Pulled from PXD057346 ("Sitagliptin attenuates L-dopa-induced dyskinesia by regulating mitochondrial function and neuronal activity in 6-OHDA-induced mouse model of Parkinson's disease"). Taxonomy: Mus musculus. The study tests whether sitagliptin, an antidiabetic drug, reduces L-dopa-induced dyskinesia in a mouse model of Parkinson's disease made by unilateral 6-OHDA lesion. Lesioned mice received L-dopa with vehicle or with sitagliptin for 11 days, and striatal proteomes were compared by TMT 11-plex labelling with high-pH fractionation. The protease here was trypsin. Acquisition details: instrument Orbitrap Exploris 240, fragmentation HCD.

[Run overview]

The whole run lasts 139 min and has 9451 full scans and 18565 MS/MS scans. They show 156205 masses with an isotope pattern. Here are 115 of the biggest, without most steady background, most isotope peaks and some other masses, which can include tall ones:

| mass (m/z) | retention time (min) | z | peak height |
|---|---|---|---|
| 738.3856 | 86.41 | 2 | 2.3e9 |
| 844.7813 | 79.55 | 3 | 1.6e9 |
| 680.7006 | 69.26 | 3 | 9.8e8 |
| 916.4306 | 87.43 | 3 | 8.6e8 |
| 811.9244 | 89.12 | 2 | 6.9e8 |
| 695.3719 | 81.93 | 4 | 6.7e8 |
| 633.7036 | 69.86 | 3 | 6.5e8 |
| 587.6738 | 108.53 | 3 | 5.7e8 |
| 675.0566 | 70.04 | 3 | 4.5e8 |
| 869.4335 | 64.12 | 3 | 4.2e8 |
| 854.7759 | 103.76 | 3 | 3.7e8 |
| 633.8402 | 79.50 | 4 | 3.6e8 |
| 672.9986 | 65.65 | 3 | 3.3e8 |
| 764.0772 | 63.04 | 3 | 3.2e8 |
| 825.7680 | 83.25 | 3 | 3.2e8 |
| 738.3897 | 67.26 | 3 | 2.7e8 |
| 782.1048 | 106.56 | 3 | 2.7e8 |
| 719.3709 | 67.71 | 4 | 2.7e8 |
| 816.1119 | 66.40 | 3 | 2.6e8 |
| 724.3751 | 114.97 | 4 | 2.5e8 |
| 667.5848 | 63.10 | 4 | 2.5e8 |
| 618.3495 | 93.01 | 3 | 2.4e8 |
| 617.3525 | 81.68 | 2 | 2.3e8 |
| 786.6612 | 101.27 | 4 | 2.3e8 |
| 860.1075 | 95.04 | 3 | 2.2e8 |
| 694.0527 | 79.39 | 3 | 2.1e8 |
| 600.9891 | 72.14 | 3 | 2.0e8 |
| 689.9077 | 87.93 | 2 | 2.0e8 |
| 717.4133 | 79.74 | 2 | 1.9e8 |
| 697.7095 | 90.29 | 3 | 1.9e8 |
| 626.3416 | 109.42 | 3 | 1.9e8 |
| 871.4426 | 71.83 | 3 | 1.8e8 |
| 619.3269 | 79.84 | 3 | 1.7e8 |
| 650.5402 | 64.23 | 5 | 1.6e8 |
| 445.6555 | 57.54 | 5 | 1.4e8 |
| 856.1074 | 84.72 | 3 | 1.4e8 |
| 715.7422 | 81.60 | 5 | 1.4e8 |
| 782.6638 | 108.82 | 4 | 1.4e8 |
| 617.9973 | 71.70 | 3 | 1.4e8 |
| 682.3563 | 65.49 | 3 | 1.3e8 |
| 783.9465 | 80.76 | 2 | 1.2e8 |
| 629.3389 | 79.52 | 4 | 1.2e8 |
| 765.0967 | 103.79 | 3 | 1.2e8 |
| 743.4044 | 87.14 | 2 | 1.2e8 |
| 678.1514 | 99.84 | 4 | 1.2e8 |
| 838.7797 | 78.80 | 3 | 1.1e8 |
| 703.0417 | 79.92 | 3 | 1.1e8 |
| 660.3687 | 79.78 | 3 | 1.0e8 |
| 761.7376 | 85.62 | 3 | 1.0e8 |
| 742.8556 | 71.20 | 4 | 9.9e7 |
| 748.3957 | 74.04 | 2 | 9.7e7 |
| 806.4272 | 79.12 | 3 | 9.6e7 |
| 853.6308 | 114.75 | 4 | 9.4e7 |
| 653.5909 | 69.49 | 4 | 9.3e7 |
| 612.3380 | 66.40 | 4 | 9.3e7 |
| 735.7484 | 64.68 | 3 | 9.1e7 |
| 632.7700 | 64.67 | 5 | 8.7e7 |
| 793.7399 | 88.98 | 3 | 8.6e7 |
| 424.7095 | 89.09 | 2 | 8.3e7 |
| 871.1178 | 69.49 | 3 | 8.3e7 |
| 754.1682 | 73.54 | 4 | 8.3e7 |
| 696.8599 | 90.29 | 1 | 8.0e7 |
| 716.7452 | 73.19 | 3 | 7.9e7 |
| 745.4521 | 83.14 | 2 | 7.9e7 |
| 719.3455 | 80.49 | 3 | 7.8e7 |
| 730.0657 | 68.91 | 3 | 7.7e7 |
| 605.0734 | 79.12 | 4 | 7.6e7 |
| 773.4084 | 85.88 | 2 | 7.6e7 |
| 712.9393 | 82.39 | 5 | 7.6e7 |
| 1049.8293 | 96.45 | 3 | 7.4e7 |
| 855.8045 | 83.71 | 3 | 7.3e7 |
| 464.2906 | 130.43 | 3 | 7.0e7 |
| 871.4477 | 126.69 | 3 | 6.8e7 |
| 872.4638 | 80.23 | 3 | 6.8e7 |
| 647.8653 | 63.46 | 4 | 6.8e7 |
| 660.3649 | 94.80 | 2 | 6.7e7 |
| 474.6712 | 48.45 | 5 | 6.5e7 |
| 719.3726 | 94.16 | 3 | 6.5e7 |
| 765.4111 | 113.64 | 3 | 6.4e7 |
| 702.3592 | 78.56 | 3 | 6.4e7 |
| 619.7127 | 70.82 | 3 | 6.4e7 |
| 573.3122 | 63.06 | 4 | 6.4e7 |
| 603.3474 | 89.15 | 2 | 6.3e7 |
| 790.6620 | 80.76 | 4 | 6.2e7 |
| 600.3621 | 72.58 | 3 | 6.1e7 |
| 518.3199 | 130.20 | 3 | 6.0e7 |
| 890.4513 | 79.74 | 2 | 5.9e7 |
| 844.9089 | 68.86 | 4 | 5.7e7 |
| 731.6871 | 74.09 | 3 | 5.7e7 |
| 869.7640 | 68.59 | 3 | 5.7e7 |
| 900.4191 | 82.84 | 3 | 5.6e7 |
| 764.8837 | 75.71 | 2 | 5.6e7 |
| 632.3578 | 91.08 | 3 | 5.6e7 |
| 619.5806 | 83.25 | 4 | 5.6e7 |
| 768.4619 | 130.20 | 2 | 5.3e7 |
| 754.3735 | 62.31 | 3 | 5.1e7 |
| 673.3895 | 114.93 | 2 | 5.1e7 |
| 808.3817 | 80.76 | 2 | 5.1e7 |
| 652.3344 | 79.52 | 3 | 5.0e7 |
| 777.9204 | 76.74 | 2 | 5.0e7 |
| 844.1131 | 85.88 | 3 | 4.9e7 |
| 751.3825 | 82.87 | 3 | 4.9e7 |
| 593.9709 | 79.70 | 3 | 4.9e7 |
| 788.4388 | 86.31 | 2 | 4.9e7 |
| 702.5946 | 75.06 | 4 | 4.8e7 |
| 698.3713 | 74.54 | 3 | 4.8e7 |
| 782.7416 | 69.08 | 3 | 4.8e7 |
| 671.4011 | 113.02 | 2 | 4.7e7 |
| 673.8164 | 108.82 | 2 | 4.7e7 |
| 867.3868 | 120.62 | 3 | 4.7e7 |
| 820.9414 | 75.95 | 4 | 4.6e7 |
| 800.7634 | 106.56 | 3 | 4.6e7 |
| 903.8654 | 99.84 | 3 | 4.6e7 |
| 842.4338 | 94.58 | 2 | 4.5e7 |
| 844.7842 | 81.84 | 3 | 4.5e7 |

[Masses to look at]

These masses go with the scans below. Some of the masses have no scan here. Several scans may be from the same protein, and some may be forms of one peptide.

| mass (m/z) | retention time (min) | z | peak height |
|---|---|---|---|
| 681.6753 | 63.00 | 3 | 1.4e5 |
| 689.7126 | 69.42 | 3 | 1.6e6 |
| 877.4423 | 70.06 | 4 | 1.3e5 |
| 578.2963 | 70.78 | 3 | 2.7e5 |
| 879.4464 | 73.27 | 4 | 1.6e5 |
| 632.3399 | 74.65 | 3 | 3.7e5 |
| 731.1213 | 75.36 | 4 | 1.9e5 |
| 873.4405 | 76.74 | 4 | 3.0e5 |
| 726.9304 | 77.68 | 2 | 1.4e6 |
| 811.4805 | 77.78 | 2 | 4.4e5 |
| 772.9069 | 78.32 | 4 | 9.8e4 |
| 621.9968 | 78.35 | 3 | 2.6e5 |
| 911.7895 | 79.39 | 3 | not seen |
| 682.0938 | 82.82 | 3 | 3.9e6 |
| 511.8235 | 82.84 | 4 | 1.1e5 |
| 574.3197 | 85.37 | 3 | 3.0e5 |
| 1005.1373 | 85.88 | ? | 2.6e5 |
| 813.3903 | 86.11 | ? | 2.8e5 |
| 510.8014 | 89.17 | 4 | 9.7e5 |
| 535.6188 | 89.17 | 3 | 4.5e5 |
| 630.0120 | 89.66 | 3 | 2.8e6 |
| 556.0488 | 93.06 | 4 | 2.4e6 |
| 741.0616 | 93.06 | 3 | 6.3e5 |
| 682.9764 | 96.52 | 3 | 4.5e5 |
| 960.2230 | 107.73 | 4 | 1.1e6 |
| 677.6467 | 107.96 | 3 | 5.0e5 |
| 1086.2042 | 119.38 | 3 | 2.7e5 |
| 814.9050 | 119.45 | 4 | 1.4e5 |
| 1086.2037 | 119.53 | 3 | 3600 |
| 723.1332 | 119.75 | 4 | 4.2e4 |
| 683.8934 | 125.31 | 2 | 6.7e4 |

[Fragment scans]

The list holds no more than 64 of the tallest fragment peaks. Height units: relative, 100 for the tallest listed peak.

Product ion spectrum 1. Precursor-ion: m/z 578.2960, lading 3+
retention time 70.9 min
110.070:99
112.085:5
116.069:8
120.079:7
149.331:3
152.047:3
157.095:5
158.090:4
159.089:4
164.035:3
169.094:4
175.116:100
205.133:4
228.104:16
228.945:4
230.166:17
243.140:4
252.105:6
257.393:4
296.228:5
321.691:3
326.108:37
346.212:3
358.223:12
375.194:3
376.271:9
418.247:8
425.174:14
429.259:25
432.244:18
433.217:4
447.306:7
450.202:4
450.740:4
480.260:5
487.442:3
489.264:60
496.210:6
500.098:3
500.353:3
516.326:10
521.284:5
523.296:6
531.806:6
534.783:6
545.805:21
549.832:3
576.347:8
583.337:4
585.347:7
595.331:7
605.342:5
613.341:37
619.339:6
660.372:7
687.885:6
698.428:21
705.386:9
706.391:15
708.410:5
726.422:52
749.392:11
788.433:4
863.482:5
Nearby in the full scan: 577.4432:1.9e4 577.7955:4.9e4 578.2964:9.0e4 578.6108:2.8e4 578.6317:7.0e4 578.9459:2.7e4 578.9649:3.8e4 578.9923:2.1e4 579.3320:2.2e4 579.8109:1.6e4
Proposed peptides:
* [+229.1629]-QAPSLHNLFAVC[+47.9847]R: high, 90%
Ions assigned: 110.070 -> immonium H, 112.085 -> immonium R-NH3, 120.079 -> immonium F, 158.090 -> y1-NH3, 169.094 -> internal AP, 175.116 -> y1, 230.166 -> intact tag, 252.105 -> internal HN, 326.108 -> y2, 358.223 -> b1, 375.194 -> internal NLF, 425.174 -> y3, 429.259 -> b2, 432.244 -> b6++, 480.260 -> b7-H2O++, 489.264 -> b7++, 496.210 -> y4, 545.805 -> b8++, 585.347 -> a4, 595.331 -> b4-H2O, 613.341 -> b4, 619.339 -> b9++, 698.428 -> a5, 708.410 -> b5-H2O, 726.422 -> b5, 863.482 -> b6

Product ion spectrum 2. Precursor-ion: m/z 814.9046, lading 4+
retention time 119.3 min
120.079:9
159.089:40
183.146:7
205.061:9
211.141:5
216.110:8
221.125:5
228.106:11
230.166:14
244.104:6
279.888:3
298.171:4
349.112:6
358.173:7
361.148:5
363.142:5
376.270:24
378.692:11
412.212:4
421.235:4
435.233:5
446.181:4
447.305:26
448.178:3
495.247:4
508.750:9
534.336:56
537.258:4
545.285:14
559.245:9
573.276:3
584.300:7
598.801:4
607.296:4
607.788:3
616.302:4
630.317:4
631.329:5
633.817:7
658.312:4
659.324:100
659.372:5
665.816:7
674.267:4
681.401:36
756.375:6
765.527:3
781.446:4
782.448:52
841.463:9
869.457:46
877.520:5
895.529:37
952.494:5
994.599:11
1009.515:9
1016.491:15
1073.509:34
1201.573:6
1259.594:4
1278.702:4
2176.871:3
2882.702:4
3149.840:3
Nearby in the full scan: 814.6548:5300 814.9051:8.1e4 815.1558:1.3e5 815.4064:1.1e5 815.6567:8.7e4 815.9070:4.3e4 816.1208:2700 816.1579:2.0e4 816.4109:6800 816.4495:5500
Proposed peptides:
* [+229.1629]-WENPLM[+15.9949]GWASTADPLSNM[+15.9949]VLTFSAK[+229.1629]: very high, 99%
Ions assigned: 120.079 -> immonium F, 159.089 -> immonium W, 183.146 -> internal PL-CO, 205.061 -> internal M[+15.9949]G, 211.141 -> internal PL, 216.110 -> internal GW-CO, 230.166 -> intact tag, 244.104 -> internal GW, 298.171 -> internal PLS, 349.112 -> internal SNM[+15.9949], 358.173 -> internal PLM[+15.9949], 361.148 -> internal NM[+15.9949]V, 376.270 -> y1, 412.212 -> internal PLSN, 447.305 -> y2, 448.178 -> internal SNM[+15.9949]V, 534.336 -> y3, 545.285 -> b2, 559.245 -> internal PLSNM[+15.9949], 631.329 -> a3, 658.312 -> internal PLSNM[+15.9949]V, 659.324 -> b3, 681.401 -> y4, 756.375 -> b4, 782.448 -> y5, 841.463 -> a5, 869.457 -> b5, 877.520 -> y6-H2O, 895.529 -> y6, 952.494 -> b6-CH4SO, 994.599 -> y7, 1009.515 -> b7-CH4SO, 1016.491 -> b6, 1073.509 -> b7, 1259.594 -> b8, 1278.702 -> y10-CH4SO

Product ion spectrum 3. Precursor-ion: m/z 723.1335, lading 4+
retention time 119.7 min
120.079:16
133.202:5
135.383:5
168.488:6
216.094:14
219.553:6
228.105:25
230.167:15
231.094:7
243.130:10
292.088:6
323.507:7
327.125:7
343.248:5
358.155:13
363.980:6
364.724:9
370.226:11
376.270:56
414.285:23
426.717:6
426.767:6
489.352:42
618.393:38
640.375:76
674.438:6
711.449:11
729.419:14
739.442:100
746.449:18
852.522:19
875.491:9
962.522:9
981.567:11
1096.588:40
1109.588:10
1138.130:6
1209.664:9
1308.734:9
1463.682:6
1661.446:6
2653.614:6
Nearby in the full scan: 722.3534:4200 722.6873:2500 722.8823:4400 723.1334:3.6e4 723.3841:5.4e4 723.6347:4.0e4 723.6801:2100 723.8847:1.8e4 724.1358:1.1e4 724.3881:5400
Proposed peptides:
* [+229.1629]-LAPEVLEDLVQNTEFSEQELK[+229.1629]: very high, 99%
Ions assigned: 120.079 -> immonium F, 216.094 -> internal NT, 230.167 -> intact tag, 231.094 -> internal TE, 243.130 -> internal LE, 343.248 -> b1, 358.155 -> internal LED, 364.724 -> y4-H2O++, 376.270 -> y1, 414.285 -> b2, 489.352 -> y2, 618.393 -> y3, 640.375 -> b4, 711.449 -> a5, 729.419 -> y4-NH3, 739.442 -> b5, 746.449 -> y4, 852.522 -> b6, 875.491 -> y5, 962.522 -> y6, 981.567 -> b7, 1096.588 -> b8, 1109.588 -> y7, 1209.664 -> b9, 1308.734 -> b10

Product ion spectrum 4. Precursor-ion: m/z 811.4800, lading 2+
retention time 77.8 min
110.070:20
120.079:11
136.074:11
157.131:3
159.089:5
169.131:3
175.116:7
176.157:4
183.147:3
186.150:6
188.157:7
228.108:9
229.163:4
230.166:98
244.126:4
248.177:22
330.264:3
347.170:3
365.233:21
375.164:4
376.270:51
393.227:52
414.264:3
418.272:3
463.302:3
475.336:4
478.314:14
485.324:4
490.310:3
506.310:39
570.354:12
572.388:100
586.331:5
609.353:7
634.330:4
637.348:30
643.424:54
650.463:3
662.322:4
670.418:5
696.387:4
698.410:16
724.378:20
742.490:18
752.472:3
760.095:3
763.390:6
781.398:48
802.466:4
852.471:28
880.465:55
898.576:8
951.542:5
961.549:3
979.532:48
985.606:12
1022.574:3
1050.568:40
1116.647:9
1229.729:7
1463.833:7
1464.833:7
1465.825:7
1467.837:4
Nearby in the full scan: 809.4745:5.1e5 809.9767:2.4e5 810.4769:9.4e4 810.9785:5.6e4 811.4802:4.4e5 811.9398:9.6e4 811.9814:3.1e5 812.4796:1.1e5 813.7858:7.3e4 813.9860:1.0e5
Proposed peptides:
* [+229.1629]-YLMSGVVAPVK[+229.1629]: very high, 99%
Ions assigned: 136.074 -> immonium Y, 230.166 -> intact tag, 244.126 -> internal SGV, 365.233 -> a1, 375.164 -> internal MSGV, 376.270 -> y1, 393.227 -> b1, 475.336 -> y2, 478.314 -> a2, 506.310 -> b2, 572.388 -> y3, 609.353 -> a3, 637.348 -> b3, 643.424 -> y4, 696.387 -> a4, 724.378 -> b4, 742.490 -> y5, 763.390 -> b5-H2O, 781.398 -> b5, 802.466 -> precursor-H2O++, 852.471 -> a6, 880.465 -> b6, 898.576 -> y7, 951.542 -> a7, 979.532 -> b7, 985.606 -> y8, 1022.574 -> a8, 1050.568 -> b8, 1116.647 -> y9, 1229.729 -> y10

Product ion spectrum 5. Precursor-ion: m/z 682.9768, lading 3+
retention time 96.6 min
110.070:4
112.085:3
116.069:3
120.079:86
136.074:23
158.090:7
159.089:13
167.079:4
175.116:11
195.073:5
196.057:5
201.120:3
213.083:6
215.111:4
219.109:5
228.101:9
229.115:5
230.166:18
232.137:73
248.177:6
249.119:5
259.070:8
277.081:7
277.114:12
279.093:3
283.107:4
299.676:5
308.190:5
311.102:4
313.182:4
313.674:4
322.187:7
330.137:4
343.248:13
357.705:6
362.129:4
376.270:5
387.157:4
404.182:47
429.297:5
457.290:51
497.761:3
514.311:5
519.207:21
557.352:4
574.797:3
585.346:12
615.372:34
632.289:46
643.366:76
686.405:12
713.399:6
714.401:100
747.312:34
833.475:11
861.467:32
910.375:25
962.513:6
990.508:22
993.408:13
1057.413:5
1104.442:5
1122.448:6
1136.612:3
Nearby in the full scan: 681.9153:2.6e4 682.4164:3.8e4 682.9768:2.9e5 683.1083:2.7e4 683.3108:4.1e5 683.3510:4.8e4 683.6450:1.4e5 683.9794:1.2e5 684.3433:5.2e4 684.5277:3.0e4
Proposed peptides:
* [+229.1629]-LNWAFEM[+15.9949]YDLDGDGR: very high, 99%
Ions assigned: 112.085 -> immonium R-NH3, 120.079 -> immonium F, 136.074 -> immonium Y, 158.090 -> y1-NH3, 159.089 -> immonium W, 175.116 -> y1, 201.120 -> internal DL-CO, 215.111 -> y2-NH3, 219.109 -> internal AF, 229.115 -> internal DL, 230.166 -> intact tag, 232.137 -> y2, 249.119 -> internal FE-CO, 259.070 -> internal EM[+15.9949]-H2O, 277.081 -> internal EM[+15.9949], 277.114 -> internal FE, 279.093 -> internal YD, 283.107 -> internal M[+15.9949]Y-CO, 311.102 -> internal M[+15.9949]Y, 330.137 -> y3-NH3, 343.248 -> b1, 387.157 -> y4-NH3, 404.182 -> y4, 429.297 -> a2, 457.290 -> b2, 519.207 -> y5, 615.372 -> a3, 632.289 -> y6, 643.366 -> b3, 686.405 -> a4, 714.401 -> b4, 747.312 -> y7, 833.475 -> a5, 861.467 -> b5, 910.375 -> y8, 962.513 -> a6, 990.508 -> b6, 993.408 -> y9-CH4SO, 1057.413 -> y9, 1122.448 -> y10-CH4SO

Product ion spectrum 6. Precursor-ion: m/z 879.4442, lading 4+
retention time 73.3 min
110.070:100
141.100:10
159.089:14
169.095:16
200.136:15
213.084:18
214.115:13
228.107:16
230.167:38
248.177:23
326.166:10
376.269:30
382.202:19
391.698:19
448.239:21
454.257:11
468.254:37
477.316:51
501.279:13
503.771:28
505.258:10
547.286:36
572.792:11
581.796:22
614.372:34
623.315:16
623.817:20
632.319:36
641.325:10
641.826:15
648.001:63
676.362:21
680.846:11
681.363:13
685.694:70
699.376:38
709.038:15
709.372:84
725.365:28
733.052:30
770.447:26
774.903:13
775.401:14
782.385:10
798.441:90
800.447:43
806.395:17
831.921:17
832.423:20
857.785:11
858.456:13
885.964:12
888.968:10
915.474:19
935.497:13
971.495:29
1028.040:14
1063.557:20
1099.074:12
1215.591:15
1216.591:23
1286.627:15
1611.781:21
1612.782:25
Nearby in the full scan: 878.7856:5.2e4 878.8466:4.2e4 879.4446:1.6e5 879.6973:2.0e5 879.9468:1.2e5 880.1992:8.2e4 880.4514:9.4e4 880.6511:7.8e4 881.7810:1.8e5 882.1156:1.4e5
Proposed peptides:
* [+229.1629]-SPSPTVHASSTPAVNIQPDIAGGWDWHTK[+229.1629]: very high, 99%
Ions assigned: 110.070 -> immonium H, 141.100 -> internal PA-CO, 159.089 -> immonium W, 169.095 -> internal PA, 213.084 -> internal PD, 214.115 -> internal VN, 230.167 -> intact tag, 326.166 -> internal PDI, 376.269 -> y1, 382.202 -> internal PAVN, 468.254 -> b7++, 477.316 -> y2, 501.279 -> b3, 503.771 -> b8++, 547.286 -> b9++, 581.796 -> b10-H2O++, 614.372 -> y3, 632.319 -> b11-H2O++, 641.325 -> b11++, 641.826 -> b11++ 13C, 680.846 -> b12-H2O++, 681.363 -> b5-H2O, 699.376 -> b5, 725.365 -> b13++, 770.447 -> a6, 774.903 -> b14++, 775.401 -> b14++ 13C, 798.441 -> b6, 800.447 -> y4, 806.395 -> y12++, 831.921 -> b15++, 832.423 -> b15++ 13C, 915.474 -> y5, 935.497 -> b7, 1215.591 -> y8, 1286.627 -> y9, 1611.781 -> y12, 1612.782 -> y12 13C

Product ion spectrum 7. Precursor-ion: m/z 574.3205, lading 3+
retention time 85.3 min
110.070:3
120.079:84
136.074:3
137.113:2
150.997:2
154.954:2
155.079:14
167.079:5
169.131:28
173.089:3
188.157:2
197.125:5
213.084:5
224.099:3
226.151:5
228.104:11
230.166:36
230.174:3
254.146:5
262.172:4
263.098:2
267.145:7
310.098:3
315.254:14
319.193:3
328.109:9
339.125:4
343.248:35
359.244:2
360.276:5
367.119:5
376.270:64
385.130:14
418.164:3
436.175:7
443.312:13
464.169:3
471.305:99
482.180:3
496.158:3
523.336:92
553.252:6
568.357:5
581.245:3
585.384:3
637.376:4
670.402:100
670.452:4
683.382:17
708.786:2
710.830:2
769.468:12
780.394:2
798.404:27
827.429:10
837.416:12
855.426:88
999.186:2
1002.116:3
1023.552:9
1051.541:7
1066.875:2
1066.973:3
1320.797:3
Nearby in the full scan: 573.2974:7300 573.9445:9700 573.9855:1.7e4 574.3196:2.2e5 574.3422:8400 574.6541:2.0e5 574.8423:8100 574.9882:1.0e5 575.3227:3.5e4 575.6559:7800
Proposed peptides:
* [+229.1629]-IQPN[+0.9840]DGPVFFK[+229.1629]: very high, 99%
Ions assigned: 120.079 -> immonium F, 155.079 -> internal GP, 169.131 -> internal PV-CO, 197.125 -> internal PV, 213.084 -> internal PN[+0.9840], 230.166 -> intact tag, 254.146 -> internal GPV, 262.172 -> y2++, 315.254 -> a1, 328.109 -> internal PN[+0.9840]D, 343.248 -> b1, 359.244 -> y1-NH3, 376.270 -> y1, 385.130 -> internal PN[+0.9840]DG, 443.312 -> a2, 471.305 -> b2, 482.180 -> internal PN[+0.9840]DGP, 523.336 -> y2, 568.357 -> b3, 581.245 -> internal PN[+0.9840]DGPV, 670.402 -> y3, 683.382 -> b4, 769.468 -> y4, 780.394 -> b5-H2O, 798.404 -> b5, 827.429 -> a6, 837.416 -> b6-H2O, 855.426 -> b6, 1023.552 -> a8, 1051.541 -> b8

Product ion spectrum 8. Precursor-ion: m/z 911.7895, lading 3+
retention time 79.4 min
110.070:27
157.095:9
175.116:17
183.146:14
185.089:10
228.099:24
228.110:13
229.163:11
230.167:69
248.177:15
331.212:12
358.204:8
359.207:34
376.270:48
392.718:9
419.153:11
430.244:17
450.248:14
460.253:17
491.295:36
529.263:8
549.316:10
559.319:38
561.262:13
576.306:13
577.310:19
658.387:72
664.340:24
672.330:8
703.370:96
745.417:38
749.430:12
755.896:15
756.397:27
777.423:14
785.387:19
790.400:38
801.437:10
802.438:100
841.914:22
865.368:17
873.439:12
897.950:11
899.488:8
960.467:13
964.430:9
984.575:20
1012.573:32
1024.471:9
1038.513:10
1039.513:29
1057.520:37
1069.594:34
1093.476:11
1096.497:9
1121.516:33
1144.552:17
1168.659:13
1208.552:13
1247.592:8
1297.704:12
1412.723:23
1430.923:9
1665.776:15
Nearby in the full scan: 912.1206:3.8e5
Proposed peptides:
* [+229.1629]-ETVVSGPLGVEDISPSM[+15.9949]SPDDK[+229.1629]: very high, 99%
Ions assigned: 157.095 -> internal GV, 185.089 -> internal SP, 230.167 -> intact tag, 331.212 -> a1, 359.207 -> b1, 376.270 -> y1, 419.153 -> internal SPSM[+15.9949], 460.253 -> b2, 491.295 -> y2, 529.263 -> y8-CH4SO++, 559.319 -> b3, 561.262 -> y8++, 658.387 -> b4, 703.370 -> y4, 745.417 -> b5, 790.400 -> y5, 802.438 -> b6, 873.439 -> y6-CH4SO, 899.488 -> b7, 960.467 -> y7-CH4SO, 984.575 -> a8, 1012.573 -> b8, 1024.471 -> y7, 1057.520 -> y8-CH4SO, 1069.594 -> b9, 1121.516 -> y8, 1144.552 -> y9-CH4SO, 1168.659 -> b10, 1208.552 -> y9, 1297.704 -> b11, 1412.723 -> b12

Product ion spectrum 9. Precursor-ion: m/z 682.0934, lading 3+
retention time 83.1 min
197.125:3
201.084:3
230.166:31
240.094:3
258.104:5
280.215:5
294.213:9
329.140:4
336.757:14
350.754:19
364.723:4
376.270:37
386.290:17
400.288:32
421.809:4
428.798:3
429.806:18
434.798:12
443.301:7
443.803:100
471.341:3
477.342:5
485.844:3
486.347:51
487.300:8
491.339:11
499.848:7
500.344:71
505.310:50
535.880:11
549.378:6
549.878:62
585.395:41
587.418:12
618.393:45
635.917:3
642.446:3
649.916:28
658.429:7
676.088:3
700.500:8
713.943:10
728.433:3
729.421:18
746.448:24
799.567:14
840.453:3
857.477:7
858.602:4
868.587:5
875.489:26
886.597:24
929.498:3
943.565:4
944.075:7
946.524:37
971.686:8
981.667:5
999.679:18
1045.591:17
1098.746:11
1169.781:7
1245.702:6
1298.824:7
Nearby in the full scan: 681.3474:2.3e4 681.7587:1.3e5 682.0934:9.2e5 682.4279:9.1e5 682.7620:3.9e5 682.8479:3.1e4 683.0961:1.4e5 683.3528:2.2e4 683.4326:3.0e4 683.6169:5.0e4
Proposed peptides:
* [+229.1629]-K[+229.1629]LVSIVAEQLEK[+229.1629]: very high, 99%
Ions assigned: 201.084 -> internal AE, 230.166 -> intact tag, 240.094 -> internal EQ-H2O, 258.104 -> internal EQ, 294.213 -> b1++, 329.140 -> internal AEQ, 350.754 -> b2++, 364.723 -> y4-H2O++, 376.270 -> y1, 400.288 -> b3++, 434.798 -> b4-H2O++, 443.803 -> b4++, 487.300 -> y2-H2O, 491.339 -> b5-H2O++, 500.344 -> b5++, 505.310 -> y2, 549.878 -> b6++, 585.395 -> b7++, 587.418 -> b1, 618.393 -> y3, 649.916 -> b8++, 676.088 -> precursor-H2O+++, 700.500 -> b2, 713.943 -> b9++, 728.433 -> y4-H2O, 729.421 -> y4-NH3, 746.448 -> y4, 799.567 -> b3, 857.477 -> y5-H2O, 858.602 -> a4, 868.587 -> b4-H2O, 875.489 -> y5, 886.597 -> b4, 929.498 -> y6-NH3, 946.524 -> y6, 971.686 -> a5, 981.667 -> b5-H2O, 999.679 -> b5, 1045.591 -> y7, 1098.746 -> b6, 1169.781 -> b7, 1245.702 -> y9, 1298.824 -> b8

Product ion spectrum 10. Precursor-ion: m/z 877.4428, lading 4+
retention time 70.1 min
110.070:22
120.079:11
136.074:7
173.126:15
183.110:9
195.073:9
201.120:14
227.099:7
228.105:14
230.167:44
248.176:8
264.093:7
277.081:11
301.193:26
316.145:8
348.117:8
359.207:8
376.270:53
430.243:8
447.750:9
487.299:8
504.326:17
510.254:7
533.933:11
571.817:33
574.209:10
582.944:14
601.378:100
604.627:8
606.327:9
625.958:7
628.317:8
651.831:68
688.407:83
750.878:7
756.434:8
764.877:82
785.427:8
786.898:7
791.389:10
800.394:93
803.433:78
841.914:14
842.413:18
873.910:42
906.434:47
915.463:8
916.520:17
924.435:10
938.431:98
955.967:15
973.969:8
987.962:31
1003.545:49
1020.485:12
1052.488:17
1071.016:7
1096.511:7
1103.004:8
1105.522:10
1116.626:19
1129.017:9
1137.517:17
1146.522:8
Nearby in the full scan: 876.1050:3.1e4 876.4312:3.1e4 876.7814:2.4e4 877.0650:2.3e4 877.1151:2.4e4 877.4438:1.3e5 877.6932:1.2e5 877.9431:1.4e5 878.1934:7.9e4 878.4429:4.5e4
Proposed peptides:
* [+229.1629]-EAPK[+229.1629]EEC[+57.0215]PEAM[+15.9949]EVETSVISIDSPQK[+229.1629]: very high, 99%
Ions assigned: 173.126 -> internal IS-CO, 183.110 -> internal IS-H2O, 201.120 -> internal IS, 227.099 -> internal PE, 230.167 -> intact tag, 277.081 -> internal M[+15.9949]E, 301.193 -> y3++, 316.145 -> internal SID, 348.117 -> internal EAM[+15.9949], 359.207 -> b1, 376.270 -> y1, 430.243 -> b2, 487.299 -> y2-NH3, 504.326 -> y2, 571.817 -> b6++, 574.209 -> internal PEAM[+15.9949]E, 601.378 -> y3, 651.831 -> b7++, 688.407 -> y4, 764.877 -> b9++, 785.427 -> y5-H2O, 791.389 -> b10-H2O++, 800.394 -> b10++, 803.433 -> y5, 873.910 -> b11++, 916.520 -> y6, 938.431 -> b12++, 987.962 -> b13++, 1003.545 -> y7, 1052.488 -> b14++, 1103.004 -> b15++, 1116.626 -> y8, 1137.517 -> b16-H2O++, 1146.522 -> b16++

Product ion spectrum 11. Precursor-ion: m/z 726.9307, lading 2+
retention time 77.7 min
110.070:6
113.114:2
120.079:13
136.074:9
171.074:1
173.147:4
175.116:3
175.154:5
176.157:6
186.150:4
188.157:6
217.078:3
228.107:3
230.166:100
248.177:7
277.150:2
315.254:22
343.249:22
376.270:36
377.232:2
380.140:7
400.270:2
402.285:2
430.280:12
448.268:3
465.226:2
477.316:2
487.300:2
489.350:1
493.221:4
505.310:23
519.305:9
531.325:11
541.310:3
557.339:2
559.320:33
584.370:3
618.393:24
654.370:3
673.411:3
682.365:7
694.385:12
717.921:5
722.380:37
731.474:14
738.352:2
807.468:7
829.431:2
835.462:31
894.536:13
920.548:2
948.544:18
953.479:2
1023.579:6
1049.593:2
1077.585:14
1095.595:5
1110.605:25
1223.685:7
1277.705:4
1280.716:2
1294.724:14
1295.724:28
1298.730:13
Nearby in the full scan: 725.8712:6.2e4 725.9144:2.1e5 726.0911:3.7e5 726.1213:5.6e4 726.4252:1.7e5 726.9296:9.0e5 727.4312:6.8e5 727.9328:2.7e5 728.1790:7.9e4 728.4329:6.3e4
Proposed peptides:
* [+229.1629]-ISEYLLEK[+229.1629]: very high, 99%
Ions assigned: 136.074 -> immonium Y, 217.078 -> internal SE, 230.166 -> intact tag, 277.150 -> internal YL, 315.254 -> a1, 343.249 -> b1, 376.270 -> y1, 380.140 -> internal SEY, 402.285 -> a2, 430.280 -> b2, 487.300 -> y2-H2O, 493.221 -> internal SEYL, 505.310 -> y2, 531.325 -> a3, 541.310 -> b3-H2O, 559.320 -> b3, 618.393 -> y3, 694.385 -> a4, 717.921 -> precursor-H2O++, 722.380 -> b4, 731.474 -> y4, 807.468 -> a5, 835.462 -> b5, 894.536 -> y5, 920.548 -> a6, 948.544 -> b6, 1023.579 -> y6, 1049.593 -> a7, 1077.585 -> b7, 1110.605 -> y7

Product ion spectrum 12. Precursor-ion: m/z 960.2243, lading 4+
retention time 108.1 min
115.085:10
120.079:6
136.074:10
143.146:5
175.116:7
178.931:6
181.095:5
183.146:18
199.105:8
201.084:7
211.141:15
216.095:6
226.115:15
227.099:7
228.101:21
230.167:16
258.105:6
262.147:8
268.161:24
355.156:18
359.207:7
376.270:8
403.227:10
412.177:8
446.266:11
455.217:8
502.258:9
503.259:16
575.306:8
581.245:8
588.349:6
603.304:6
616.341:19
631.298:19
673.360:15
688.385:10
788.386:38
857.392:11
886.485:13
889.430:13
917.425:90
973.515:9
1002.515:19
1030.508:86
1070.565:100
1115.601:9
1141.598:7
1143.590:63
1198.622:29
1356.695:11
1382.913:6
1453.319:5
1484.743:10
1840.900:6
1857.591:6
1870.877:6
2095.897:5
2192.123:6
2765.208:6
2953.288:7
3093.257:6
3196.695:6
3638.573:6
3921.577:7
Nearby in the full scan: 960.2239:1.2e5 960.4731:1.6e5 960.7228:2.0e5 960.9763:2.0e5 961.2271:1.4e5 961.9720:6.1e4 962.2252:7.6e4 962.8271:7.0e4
Proposed peptides:
* [+229.1629]-EGSLGDELLPLGYAEPEPQEGASAGAPSPTLELASR: very high, 99%
Ions assigned: 136.074 -> immonium Y, 175.116 -> y1, 181.095 -> internal PT-H2O, 183.146 -> internal LP-CO, 199.105 -> internal PT, 201.084 -> internal AE, 211.141 -> internal LP, 216.095 -> internal GAS, 226.115 -> internal PQ, 227.099 -> internal EP, 230.167 -> intact tag, 258.105 -> internal QE, 262.147 -> y2, 268.161 -> internal PLG, 355.156 -> internal EPQ, 359.207 -> b1, 412.177 -> internal PQEG, 446.266 -> y4, 502.258 -> internal PLGYA, 503.259 -> b3, 575.306 -> y5, 581.245 -> internal PEPQE, 588.349 -> a4, 616.341 -> b4, 631.298 -> internal PLGYAE, 673.360 -> b5, 688.385 -> y6, 788.386 -> b6, 886.485 -> y8, 889.430 -> a7, 917.425 -> b7, 973.515 -> y9, 1002.515 -> a8, 1030.508 -> b8, 1070.565 -> y10, 1115.601 -> a9, 1141.598 -> y11, 1143.590 -> b9, 1198.622 -> y12, 1356.695 -> y14, 1484.743 -> y16

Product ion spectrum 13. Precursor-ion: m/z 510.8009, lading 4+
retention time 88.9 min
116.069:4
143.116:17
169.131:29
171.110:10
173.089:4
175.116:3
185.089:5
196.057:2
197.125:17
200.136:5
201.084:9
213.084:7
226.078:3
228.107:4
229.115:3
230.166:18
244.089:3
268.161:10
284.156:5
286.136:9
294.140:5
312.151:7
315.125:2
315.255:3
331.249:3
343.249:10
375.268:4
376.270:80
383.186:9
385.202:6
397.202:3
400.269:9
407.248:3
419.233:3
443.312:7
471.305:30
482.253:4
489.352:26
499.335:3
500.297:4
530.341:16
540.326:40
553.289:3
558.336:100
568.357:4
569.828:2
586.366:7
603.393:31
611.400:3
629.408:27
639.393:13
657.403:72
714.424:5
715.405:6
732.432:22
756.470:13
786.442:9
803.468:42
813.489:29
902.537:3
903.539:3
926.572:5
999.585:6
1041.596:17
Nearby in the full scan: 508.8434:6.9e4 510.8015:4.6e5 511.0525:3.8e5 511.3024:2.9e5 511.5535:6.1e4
Proposed peptides:
* [+229.1629]-LGASVVGIDPVAENIK[+229.1629]: very high, 99%
Ions assigned: 143.116 -> internal GI-CO, 169.131 -> internal PV-CO, 171.110 -> internal GI, 173.089 -> internal AE-CO, 185.089 -> internal DP-CO, 197.125 -> internal PV, 201.084 -> internal AE, 213.084 -> internal DP, 226.078 -> internal EN-H2O, 229.115 -> internal ID, 230.166 -> intact tag, 244.089 -> internal EN, 268.161 -> internal PVA, 286.136 -> internal GID, 312.151 -> internal DPV, 315.125 -> internal AEN, 315.255 -> a1, 343.249 -> b1, 376.270 -> y1, 383.186 -> internal GIDP, 385.202 -> internal VGID, 397.202 -> internal PVAE, 400.269 -> b2, 443.312 -> a3, 471.305 -> b3, 489.352 -> y2, 500.297 -> y7++, 530.341 -> a4, 540.326 -> b4-H2O, 558.336 -> b4, 586.366 -> y3-NH3, 603.393 -> y3, 629.408 -> a5, 639.393 -> b5-H2O, 657.403 -> b5, 714.424 -> y4-H2O, 715.405 -> y4-NH3, 732.432 -> y4, 756.470 -> b6, 786.442 -> y5-NH3, 803.468 -> y5, 813.489 -> b7, 902.537 -> y6, 903.539 -> y6 13C, 926.572 -> b8, 999.585 -> y7, 1041.596 -> b9

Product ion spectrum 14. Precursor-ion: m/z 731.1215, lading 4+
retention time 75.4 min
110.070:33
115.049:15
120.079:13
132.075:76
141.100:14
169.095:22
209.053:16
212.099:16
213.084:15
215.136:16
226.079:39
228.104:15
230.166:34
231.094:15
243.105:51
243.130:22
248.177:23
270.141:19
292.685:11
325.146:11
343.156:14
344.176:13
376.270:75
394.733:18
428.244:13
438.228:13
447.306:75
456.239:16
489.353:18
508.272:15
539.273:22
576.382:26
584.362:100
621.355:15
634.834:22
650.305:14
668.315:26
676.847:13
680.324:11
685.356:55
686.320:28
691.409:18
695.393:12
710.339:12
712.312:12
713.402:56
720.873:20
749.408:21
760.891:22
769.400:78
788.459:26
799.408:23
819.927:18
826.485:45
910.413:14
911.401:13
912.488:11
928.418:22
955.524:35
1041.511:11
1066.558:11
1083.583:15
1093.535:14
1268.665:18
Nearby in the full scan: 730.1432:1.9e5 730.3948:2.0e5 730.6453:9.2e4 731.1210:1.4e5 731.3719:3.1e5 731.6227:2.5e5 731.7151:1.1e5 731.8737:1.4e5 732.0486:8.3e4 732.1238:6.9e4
Proposed peptides:
* NQPGSTLTEILETPATGQQELEHAK[+229.1629]: very high, 99%
Ions assigned: 110.070 -> immonium H, 141.100 -> internal PA-CO, 169.095 -> internal PA, 213.084 -> internal TE-H2O, 215.136 -> internal TL, 226.079 -> b2-NH3, 230.166 -> intact tag, 231.094 -> internal TE, 243.105 -> b2, 243.130 -> internal EI, 270.141 -> internal TPA, 292.685 -> y3++, 343.156 -> internal PGST, 344.176 -> internal LTE, 376.270 -> y1, 447.306 -> y2, 456.239 -> internal PGSTL, 584.362 -> y3, 634.834 -> y9++, 676.847 -> y10-NH3++, 680.324 -> b7-H2O, 685.356 -> y10++, 695.393 -> y4-H2O, 713.402 -> y4, 720.873 -> y11++, 760.891 -> y12-NH3++, 769.400 -> y12++, 819.927 -> y13++, 826.485 -> y5, 910.413 -> b9-H2O, 911.401 -> b9-NH3, 928.418 -> b9, 955.524 -> y6, 1041.511 -> b10, 1066.558 -> y7-NH3, 1083.583 -> y7, 1268.665 -> y9

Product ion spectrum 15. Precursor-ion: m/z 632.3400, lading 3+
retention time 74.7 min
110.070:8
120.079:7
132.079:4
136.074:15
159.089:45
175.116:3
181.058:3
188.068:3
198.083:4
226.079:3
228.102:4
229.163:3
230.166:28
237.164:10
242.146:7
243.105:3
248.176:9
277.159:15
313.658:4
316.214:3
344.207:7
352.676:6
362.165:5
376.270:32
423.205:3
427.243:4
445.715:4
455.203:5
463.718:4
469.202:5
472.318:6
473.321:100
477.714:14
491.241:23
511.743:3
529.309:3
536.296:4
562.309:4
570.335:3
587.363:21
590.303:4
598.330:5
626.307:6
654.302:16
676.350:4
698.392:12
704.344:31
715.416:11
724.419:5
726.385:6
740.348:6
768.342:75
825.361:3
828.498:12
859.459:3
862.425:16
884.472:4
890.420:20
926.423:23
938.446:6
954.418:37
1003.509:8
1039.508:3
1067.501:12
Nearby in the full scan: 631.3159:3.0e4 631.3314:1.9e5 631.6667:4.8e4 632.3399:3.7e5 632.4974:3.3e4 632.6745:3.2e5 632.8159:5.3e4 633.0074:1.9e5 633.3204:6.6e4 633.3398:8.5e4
Proposed peptides:
* [+229.1629]-NM[+15.9949]YNWLLQNPK[+229.1629]: very high, 99%
Ions assigned: 136.074 -> immonium Y, 159.089 -> immonium W, 230.166 -> intact tag, 237.164 -> y2++, 242.146 -> internal LQ, 243.105 -> internal QN, 316.214 -> a1, 344.207 -> b1, 376.270 -> y1, 427.243 -> b2-CH4SO, 473.321 -> y2, 491.241 -> b2, 570.335 -> y3-NH3, 587.363 -> y3, 590.303 -> b3-CH4SO, 626.307 -> a3, 654.302 -> b3, 698.392 -> y4-NH3, 704.344 -> b4-CH4SO, 715.416 -> y4, 740.348 -> a4, 768.342 -> b4, 828.498 -> y5, 890.420 -> b5-CH4SO, 926.423 -> a5, 954.418 -> b5, 1003.509 -> b6-CH4SO, 1039.508 -> a6, 1067.501 -> b6

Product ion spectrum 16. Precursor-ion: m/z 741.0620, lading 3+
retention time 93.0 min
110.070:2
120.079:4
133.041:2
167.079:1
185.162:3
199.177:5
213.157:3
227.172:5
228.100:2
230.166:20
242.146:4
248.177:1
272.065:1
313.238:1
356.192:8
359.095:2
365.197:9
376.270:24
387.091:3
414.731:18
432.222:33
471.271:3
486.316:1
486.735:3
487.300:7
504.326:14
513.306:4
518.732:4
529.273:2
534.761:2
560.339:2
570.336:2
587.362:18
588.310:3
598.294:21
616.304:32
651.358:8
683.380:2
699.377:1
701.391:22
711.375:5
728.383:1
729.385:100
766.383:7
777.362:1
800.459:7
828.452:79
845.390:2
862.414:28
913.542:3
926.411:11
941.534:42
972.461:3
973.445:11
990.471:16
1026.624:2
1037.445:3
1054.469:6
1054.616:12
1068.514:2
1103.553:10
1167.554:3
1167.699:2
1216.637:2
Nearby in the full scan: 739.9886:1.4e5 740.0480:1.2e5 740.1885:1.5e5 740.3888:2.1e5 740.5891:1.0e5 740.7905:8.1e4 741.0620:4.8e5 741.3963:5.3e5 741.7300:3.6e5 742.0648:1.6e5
Proposed peptides:
* [+229.1629]-SDPSIVLLLQC[+57.0215]DM[+15.9949]QK[+229.1629]: very high, 99%
Ions assigned: 133.041 -> immonium C(cam), 185.162 -> internal IV-CO, 199.177 -> internal LL-CO, 213.157 -> internal IV, 227.172 -> internal LL, 230.166 -> intact tag, 242.146 -> internal LQ, 376.270 -> y1, 432.222 -> b2, 486.316 -> y2-H2O, 487.300 -> y2-NH3, 504.326 -> y2, 518.732 -> y6-H2O++, 529.273 -> b3, 587.362 -> y3-CH4SO, 588.310 -> a4, 598.294 -> b4-H2O, 616.304 -> b4, 651.358 -> y3, 701.391 -> a5, 711.375 -> b5-H2O, 729.385 -> b5, 766.383 -> y4, 800.459 -> a6, 828.452 -> b6, 862.414 -> y5-CH4SO, 913.542 -> a7, 926.411 -> y5, 941.534 -> b7, 990.471 -> y6-CH4SO, 1026.624 -> a8, 1037.445 -> y6-NH3, 1054.469 -> y6, 1054.616 -> b8, 1103.553 -> y7-CH4SO, 1167.554 -> y7, 1167.699 -> b9, 1216.637 -> y8-CH4SO

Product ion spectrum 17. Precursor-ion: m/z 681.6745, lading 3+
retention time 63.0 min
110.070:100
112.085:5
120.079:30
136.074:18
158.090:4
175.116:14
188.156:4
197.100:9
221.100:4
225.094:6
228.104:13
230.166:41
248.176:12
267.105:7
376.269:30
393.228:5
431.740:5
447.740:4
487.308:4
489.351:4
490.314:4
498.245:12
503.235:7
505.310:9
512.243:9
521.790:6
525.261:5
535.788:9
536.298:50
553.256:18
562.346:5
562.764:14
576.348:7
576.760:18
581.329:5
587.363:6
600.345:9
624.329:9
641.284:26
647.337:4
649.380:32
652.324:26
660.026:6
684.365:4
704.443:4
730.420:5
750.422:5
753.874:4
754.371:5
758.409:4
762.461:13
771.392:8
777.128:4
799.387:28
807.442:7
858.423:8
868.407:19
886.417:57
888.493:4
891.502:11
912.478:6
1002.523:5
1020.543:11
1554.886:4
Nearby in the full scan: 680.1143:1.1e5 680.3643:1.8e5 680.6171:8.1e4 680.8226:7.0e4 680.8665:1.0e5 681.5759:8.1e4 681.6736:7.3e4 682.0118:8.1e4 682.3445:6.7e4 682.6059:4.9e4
Proposed peptides:
* [+229.1629]-YC[+57.0215]VFSHEELIC[+57.0215]K[+229.1629]: very high, 99%
Ions assigned: 110.070 -> immonium H, 120.079 -> immonium F, 136.074 -> immonium Y, 197.100 -> internal SH-CO, 225.094 -> internal SH, 230.166 -> intact tag, 267.105 -> internal HE, 376.269 -> y1, 393.228 -> b1, 503.235 -> b6-H2O++, 512.243 -> b6++, 525.261 -> a2, 536.298 -> y2, 553.256 -> b2, 576.760 -> b7++, 624.329 -> a3, 641.284 -> b8++, 649.380 -> y3, 652.324 -> b3, 754.371 -> b10++, 762.461 -> y4, 771.392 -> a4, 799.387 -> b4, 858.423 -> a5, 868.407 -> b5-H2O, 886.417 -> b5, 891.502 -> y5, 1002.523 -> y6-H2O, 1020.543 -> y6

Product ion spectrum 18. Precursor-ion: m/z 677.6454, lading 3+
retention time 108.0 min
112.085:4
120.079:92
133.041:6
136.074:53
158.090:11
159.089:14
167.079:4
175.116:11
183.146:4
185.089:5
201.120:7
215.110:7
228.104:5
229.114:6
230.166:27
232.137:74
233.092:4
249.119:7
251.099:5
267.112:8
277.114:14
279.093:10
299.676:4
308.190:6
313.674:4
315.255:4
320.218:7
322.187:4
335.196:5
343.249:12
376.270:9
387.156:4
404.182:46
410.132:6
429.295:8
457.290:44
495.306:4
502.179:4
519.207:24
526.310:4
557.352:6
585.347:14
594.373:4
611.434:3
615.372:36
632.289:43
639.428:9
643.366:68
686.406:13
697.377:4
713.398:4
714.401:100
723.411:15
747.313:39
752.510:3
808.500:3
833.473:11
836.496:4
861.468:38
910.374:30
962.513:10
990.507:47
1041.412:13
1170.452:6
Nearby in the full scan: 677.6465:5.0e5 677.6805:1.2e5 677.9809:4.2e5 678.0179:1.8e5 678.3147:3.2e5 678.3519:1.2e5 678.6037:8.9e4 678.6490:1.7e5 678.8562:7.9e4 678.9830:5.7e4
Relative to scan 5, the neutral mass is about 15.99 Da lighter. Shared peaks include scan 5's b6, y1, y2, y4, y5, y6, y7 and y8. Moved by the same mass: that scan's y9 to 1041.412.
Proposed peptides:
* [+229.1629]-LNWAFEMYDLDGDGR: very high, 99%
Ions assigned: 112.085 -> immonium R-NH3, 120.079 -> immonium F, 136.074 -> immonium Y, 158.090 -> y1-NH3, 159.089 -> immonium W, 175.116 -> y1, 201.120 -> internal DL-CO, 215.110 -> y2-NH3, 229.114 -> internal DL, 230.166 -> intact tag, 232.137 -> y2, 249.119 -> internal FE-CO, 251.099 -> y5-H2O++, 277.114 -> internal FE, 279.093 -> internal YD, 315.255 -> a1, 343.249 -> b1, 387.156 -> y4-NH3, 404.182 -> y4, 410.132 -> internal MYD, 429.295 -> a2, 457.290 -> b2, 502.179 -> y5-NH3, 519.207 -> y5, 615.372 -> a3, 632.289 -> y6, 643.366 -> b3, 686.406 -> a4, 697.377 -> b4-NH3, 714.401 -> b4, 747.313 -> y7, 833.473 -> a5, 861.468 -> b5, 910.374 -> y8, 962.513 -> a6, 990.507 -> b6, 1041.412 -> y9, 1170.452 -> y10

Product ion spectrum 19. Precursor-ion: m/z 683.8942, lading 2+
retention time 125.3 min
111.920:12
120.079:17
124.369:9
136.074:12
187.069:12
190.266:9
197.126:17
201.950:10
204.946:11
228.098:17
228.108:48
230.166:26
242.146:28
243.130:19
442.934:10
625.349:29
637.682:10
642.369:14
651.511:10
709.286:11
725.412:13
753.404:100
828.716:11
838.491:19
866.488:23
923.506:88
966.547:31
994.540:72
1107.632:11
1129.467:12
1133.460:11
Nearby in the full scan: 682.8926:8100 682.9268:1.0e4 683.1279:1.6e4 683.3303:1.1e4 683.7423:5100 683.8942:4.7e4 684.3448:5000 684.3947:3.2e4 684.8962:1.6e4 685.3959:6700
Proposed peptides: no confident match

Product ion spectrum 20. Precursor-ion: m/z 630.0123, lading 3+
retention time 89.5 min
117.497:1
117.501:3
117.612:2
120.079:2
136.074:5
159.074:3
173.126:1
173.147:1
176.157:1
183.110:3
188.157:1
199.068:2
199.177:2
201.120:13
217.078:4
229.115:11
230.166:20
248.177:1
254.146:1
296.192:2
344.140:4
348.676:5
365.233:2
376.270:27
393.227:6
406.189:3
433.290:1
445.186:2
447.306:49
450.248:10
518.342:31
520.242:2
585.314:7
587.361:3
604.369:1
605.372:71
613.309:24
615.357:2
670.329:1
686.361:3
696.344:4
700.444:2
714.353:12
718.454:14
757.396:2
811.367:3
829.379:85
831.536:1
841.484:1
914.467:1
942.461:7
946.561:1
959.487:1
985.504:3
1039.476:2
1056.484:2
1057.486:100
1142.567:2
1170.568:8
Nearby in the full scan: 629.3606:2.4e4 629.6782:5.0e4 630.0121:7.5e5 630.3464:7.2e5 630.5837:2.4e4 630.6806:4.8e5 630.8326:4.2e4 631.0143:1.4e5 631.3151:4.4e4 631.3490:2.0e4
Proposed peptides:
* [+229.1629]-YGYTDIDLLSAAK[+229.1629]: very high, 99%
Ions assigned: 136.074 -> immonium Y, 159.074 -> internal SA, 173.126 -> internal LS-CO, 183.110 -> internal LS-H2O, 199.068 -> internal TD-H2O, 201.120 -> internal LS, 217.078 -> internal TD, 229.115 -> internal DI, 230.166 -> intact tag, 344.140 -> internal DID, 365.233 -> a1, 376.270 -> y1, 393.227 -> b1, 445.186 -> internal TDID, 447.306 -> y2, 450.248 -> b2, 518.342 -> y3, 585.314 -> a3, 587.361 -> y4-H2O, 605.372 -> y4, 613.309 -> b3, 686.361 -> a4, 696.344 -> b4-H2O, 700.444 -> y5-H2O, 714.353 -> b4, 718.454 -> y5, 811.367 -> b5-H2O, 829.379 -> b5, 831.536 -> y6, 914.467 -> a6, 942.461 -> b6, 946.561 -> y7, 1039.476 -> b7-H2O, 1057.486 -> b7, 1142.567 -> a8, 1170.568 -> b8

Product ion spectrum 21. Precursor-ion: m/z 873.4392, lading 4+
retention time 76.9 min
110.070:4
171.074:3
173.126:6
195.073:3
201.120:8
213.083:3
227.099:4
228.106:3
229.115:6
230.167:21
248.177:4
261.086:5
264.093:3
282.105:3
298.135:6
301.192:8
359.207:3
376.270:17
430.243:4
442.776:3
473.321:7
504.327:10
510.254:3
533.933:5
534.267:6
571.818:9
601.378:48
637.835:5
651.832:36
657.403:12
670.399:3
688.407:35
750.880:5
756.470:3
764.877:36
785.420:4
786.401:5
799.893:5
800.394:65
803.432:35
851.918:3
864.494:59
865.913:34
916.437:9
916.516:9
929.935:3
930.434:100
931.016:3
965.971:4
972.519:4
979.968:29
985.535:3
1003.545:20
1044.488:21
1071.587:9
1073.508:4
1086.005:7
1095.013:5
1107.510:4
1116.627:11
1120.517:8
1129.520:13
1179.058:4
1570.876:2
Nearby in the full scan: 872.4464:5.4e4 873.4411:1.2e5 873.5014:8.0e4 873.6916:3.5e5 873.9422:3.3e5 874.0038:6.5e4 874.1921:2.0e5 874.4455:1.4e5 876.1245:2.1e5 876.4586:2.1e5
Compared with scan 10, this peptide measures about 16.01 Da lighter. Shared peaks include scan 10's y2, y3, y3++, y4, y5, y6, y7 and y8. Shifted by that mass, divided by the ion's charge: scan 10's b11++ to 865.913, b12++ to 930.434, b13++ to 979.968, b14++ to 1044.488, b15++ to 1095.013.
Proposed peptides:
* [+229.1629]-EAPK[+229.1629]EEC[+57.0215]PEAMEVETSVISIDSPQK[+229.1629]: very high, 99%
Ions assigned: 173.126 -> internal IS-CO, 201.120 -> internal IS, 227.099 -> internal PE, 229.115 -> internal EV, 230.167 -> intact tag, 261.086 -> internal ME, 298.135 -> internal PEA, 301.192 -> y3++, 359.207 -> b1, 376.270 -> y1, 430.243 -> b2, 442.776 -> b4++, 504.327 -> y2, 571.818 -> b6++, 601.378 -> y3, 651.832 -> b7++, 670.399 -> y4-H2O, 688.407 -> y4, 764.877 -> b9++, 785.420 -> y5-H2O, 786.401 -> y5-NH3, 800.394 -> b10++, 803.432 -> y5, 865.913 -> b11++, 916.516 -> y6, 930.434 -> b12++, 979.968 -> b13++, 985.535 -> y7-H2O, 1003.545 -> y7, 1044.488 -> b14++, 1086.005 -> b15-H2O++, 1095.013 -> b15++, 1116.627 -> y8, 1129.520 -> b16-H2O++, 1179.058 -> b17-H2O++

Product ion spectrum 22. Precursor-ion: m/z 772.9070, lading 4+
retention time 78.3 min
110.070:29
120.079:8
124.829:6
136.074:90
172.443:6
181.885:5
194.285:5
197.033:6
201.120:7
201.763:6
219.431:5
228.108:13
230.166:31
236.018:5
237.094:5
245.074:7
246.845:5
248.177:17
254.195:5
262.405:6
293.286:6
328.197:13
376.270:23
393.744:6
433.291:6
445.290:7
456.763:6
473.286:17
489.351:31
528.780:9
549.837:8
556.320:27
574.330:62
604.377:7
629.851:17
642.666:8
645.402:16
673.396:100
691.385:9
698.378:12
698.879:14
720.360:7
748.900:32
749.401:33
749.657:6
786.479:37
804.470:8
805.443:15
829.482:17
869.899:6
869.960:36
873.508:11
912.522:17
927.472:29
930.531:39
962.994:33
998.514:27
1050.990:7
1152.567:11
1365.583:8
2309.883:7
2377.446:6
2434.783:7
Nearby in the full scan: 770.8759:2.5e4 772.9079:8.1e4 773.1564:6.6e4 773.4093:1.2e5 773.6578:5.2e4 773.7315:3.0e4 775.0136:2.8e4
Proposed peptides:
* [+229.1629]-GSVTVLSGYAADEITHC[+57.0215]IRPQDIK[+229.1629]: very high, 99%
Ions assigned: 110.070 -> immonium H, 136.074 -> immonium Y, 201.120 -> internal VT, 230.166 -> intact tag, 245.074 -> internal DE, 376.270 -> y1, 445.290 -> a3, 473.286 -> b3, 489.351 -> y2, 549.837 -> y7++, 556.320 -> b4-H2O, 574.330 -> b4, 604.377 -> y3, 629.851 -> y8++, 645.402 -> a5, 673.396 -> b5, 698.378 -> y9++, 698.879 -> y9++ 13C, 720.360 -> y16+++, 748.900 -> y10++, 749.401 -> y10++ 13C, 786.479 -> b6, 805.443 -> y11++, 829.482 -> y5, 869.960 -> y12++, 873.508 -> b7, 912.522 -> b8-H2O, 927.472 -> y13++, 930.531 -> b8, 962.994 -> y14++, 998.514 -> y15++

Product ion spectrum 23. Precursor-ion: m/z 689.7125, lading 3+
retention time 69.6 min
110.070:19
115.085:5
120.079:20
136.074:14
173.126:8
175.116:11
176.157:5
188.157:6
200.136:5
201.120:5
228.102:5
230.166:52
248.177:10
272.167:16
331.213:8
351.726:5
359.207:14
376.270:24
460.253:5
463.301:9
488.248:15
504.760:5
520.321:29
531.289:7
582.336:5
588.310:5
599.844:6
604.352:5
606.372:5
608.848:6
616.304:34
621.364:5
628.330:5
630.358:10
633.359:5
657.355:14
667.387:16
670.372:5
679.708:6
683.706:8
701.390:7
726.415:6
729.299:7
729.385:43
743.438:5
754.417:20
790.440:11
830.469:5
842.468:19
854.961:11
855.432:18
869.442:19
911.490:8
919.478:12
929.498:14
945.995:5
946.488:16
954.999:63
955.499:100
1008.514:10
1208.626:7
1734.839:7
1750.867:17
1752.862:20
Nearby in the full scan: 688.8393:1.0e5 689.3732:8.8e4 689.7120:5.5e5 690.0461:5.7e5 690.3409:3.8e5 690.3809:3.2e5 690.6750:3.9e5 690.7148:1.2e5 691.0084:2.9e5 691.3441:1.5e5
Proposed peptides:
* [+229.1629]-EEQLLSLRDSFGSK[+229.1629]: very high, 99%
Ions assigned: 120.079 -> immonium F, 173.126 -> internal LS-CO, 201.120 -> internal LS, 230.166 -> intact tag, 331.213 -> a1, 359.207 -> b1, 376.270 -> y1, 460.253 -> a2, 463.301 -> y2, 488.248 -> b2, 504.760 -> y7-NH3++, 520.321 -> y3, 588.310 -> a3, 599.844 -> b8++, 616.304 -> b3, 657.355 -> b9++, 667.387 -> y4, 683.706 -> precursor-H2O+++, 701.390 -> a4, 726.415 -> y11++, 729.385 -> b4, 754.417 -> y5, 790.440 -> y12++, 842.468 -> b5, 854.961 -> y13++, 869.442 -> y6, 911.490 -> b6-H2O, 929.498 -> b6, 1008.514 -> y7-NH3, 1208.626 -> y9-NH3

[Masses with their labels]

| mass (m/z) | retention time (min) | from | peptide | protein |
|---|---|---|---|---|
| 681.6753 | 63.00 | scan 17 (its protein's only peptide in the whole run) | [+229.1629]-YC[+57.0215]VFSHEELIC[+57.0215]K[+229.1629] | Kdm5c (or a close relative) (rests on one peptide) |
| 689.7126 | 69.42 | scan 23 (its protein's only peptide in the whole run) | [+229.1629]-EEQLLSLRDSFGSK[+229.1629] | Lzts3 (rests on one peptide) |
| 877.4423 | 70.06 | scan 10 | [+229.1629]-EAPK[+229.1629]EEC[+57.0215]PEAM[+15.9949]EVETSVISIDSPQK[+229.1629] | Tp53bp1 |
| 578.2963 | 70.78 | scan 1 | [+229.1629]-QAPSLHNLFAVC[+47.9847]R | Dnajc6 |
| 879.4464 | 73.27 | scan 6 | [+229.1629]-SPSPTVHASSTPAVNIQPDIAGGWDWHTK[+229.1629] | Dnajc6 |
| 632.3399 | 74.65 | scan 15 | [+229.1629]-NM[+15.9949]YNWLLQNPK[+229.1629] | Dnajc6 |
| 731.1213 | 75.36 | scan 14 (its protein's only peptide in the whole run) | NQPGSTLTEILETPATGQQELEHAK[+229.1629] | Iqgap2 (rests on one peptide) |
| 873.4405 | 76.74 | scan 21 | [+229.1629]-EAPK[+229.1629]EEC[+57.0215]PEAMEVETSVISIDSPQK[+229.1629] | Tp53bp1 |
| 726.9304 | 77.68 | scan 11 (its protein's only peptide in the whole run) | [+229.1629]-ISEYLLEK[+229.1629] | Myo3a (or a close relative) (rests on one peptide) |
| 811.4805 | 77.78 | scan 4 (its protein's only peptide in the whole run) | [+229.1629]-YLMSGVVAPVK[+229.1629] | Gba2 (rests on one peptide) |
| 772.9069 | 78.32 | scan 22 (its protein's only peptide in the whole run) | [+229.1629]-GSVTVLSGYAADEITHC[+57.0215]IRPQDIK[+229.1629] | Alkbh5 (rests on one peptide) |
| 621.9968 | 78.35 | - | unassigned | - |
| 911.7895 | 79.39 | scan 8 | [+229.1629]-ETVVSGPLGVEDISPSM[+15.9949]SPDDK[+229.1629] | Tp53bp1 |
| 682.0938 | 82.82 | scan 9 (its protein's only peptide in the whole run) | [+229.1629]-K[+229.1629]LVSIVAEQLEK[+229.1629] | Ogt (rests on one peptide) |
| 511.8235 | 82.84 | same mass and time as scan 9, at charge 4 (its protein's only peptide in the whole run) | [+229.1629]-K[+229.1629]LVSIVAEQLEK[+229.1629] | Ogt (rests on one peptide) |
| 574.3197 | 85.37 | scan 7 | [+229.1629]-IQPN[+0.9840]DGPVFFK[+229.1629] | Cnrip1 |
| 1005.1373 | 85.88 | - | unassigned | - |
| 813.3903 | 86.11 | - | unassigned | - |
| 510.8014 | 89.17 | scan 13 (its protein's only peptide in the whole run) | [+229.1629]-LGASVVGIDPVAENIK[+229.1629] | Coq3 (rests on one peptide) |
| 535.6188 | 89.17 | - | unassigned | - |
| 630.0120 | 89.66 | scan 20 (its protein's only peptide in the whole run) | [+229.1629]-YGYTDIDLLSAAK[+229.1629] | Tab1 (rests on one peptide) |
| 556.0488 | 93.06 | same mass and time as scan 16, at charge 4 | [+229.1629]-SDPSIVLLLQC[+57.0215]DM[+15.9949]QK[+229.1629] | Hpcal4 |
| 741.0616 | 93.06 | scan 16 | [+229.1629]-SDPSIVLLLQC[+57.0215]DM[+15.9949]QK[+229.1629] | Hpcal4 |
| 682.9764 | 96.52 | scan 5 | [+229.1629]-LNWAFEM[+15.9949]YDLDGDGR | Hpcal4 |
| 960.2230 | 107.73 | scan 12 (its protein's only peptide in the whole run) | [+229.1629]-EGSLGDELLPLGYAEPEPQEGASAGAPSPTLELASR | Kctd12 (rests on one peptide) |
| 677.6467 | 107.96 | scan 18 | [+229.1629]-LNWAFEMYDLDGDGR | Hpcal4 |
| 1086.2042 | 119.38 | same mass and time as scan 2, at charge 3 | [+229.1629]-WENPLM[+15.9949]GWASTADPLSNM[+15.9949]VLTFSAK[+229.1629] | Ndufs4 |
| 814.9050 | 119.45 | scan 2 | [+229.1629]-WENPLM[+15.9949]GWASTADPLSNM[+15.9949]VLTFSAK[+229.1629] | Ndufs4 |
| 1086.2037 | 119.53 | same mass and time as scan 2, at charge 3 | [+229.1629]-WENPLM[+15.9949]GWASTADPLSNM[+15.9949]VLTFSAK[+229.1629] | Ndufs4 |
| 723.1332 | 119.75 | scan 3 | [+229.1629]-LAPEVLEDLVQNTEFSEQELK[+229.1629] | Hpcal4 |
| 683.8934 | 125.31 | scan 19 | unassigned | - |

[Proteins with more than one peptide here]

- Scans 1, 6 and 15: 3 peptides of Auxilin (Dnajc6, Q80TZ3). These scans cover residues 159-182 and 641-669 of its 938 residues.
- Scans 3, 5, 16 and 18: 3 peptides of Hippocalcin-like protein 4 (Hpcal4, Q8BGZ1). These scans cover residues 8-28, 101-115 and 177-191 of its 191 residues.
- Scans 8, 10 and 21: 2 peptides of TP53-binding protein 1 (Tp53bp1, P70399). These scans cover residues 698-722 and 1410-1431 of its 1969 residues.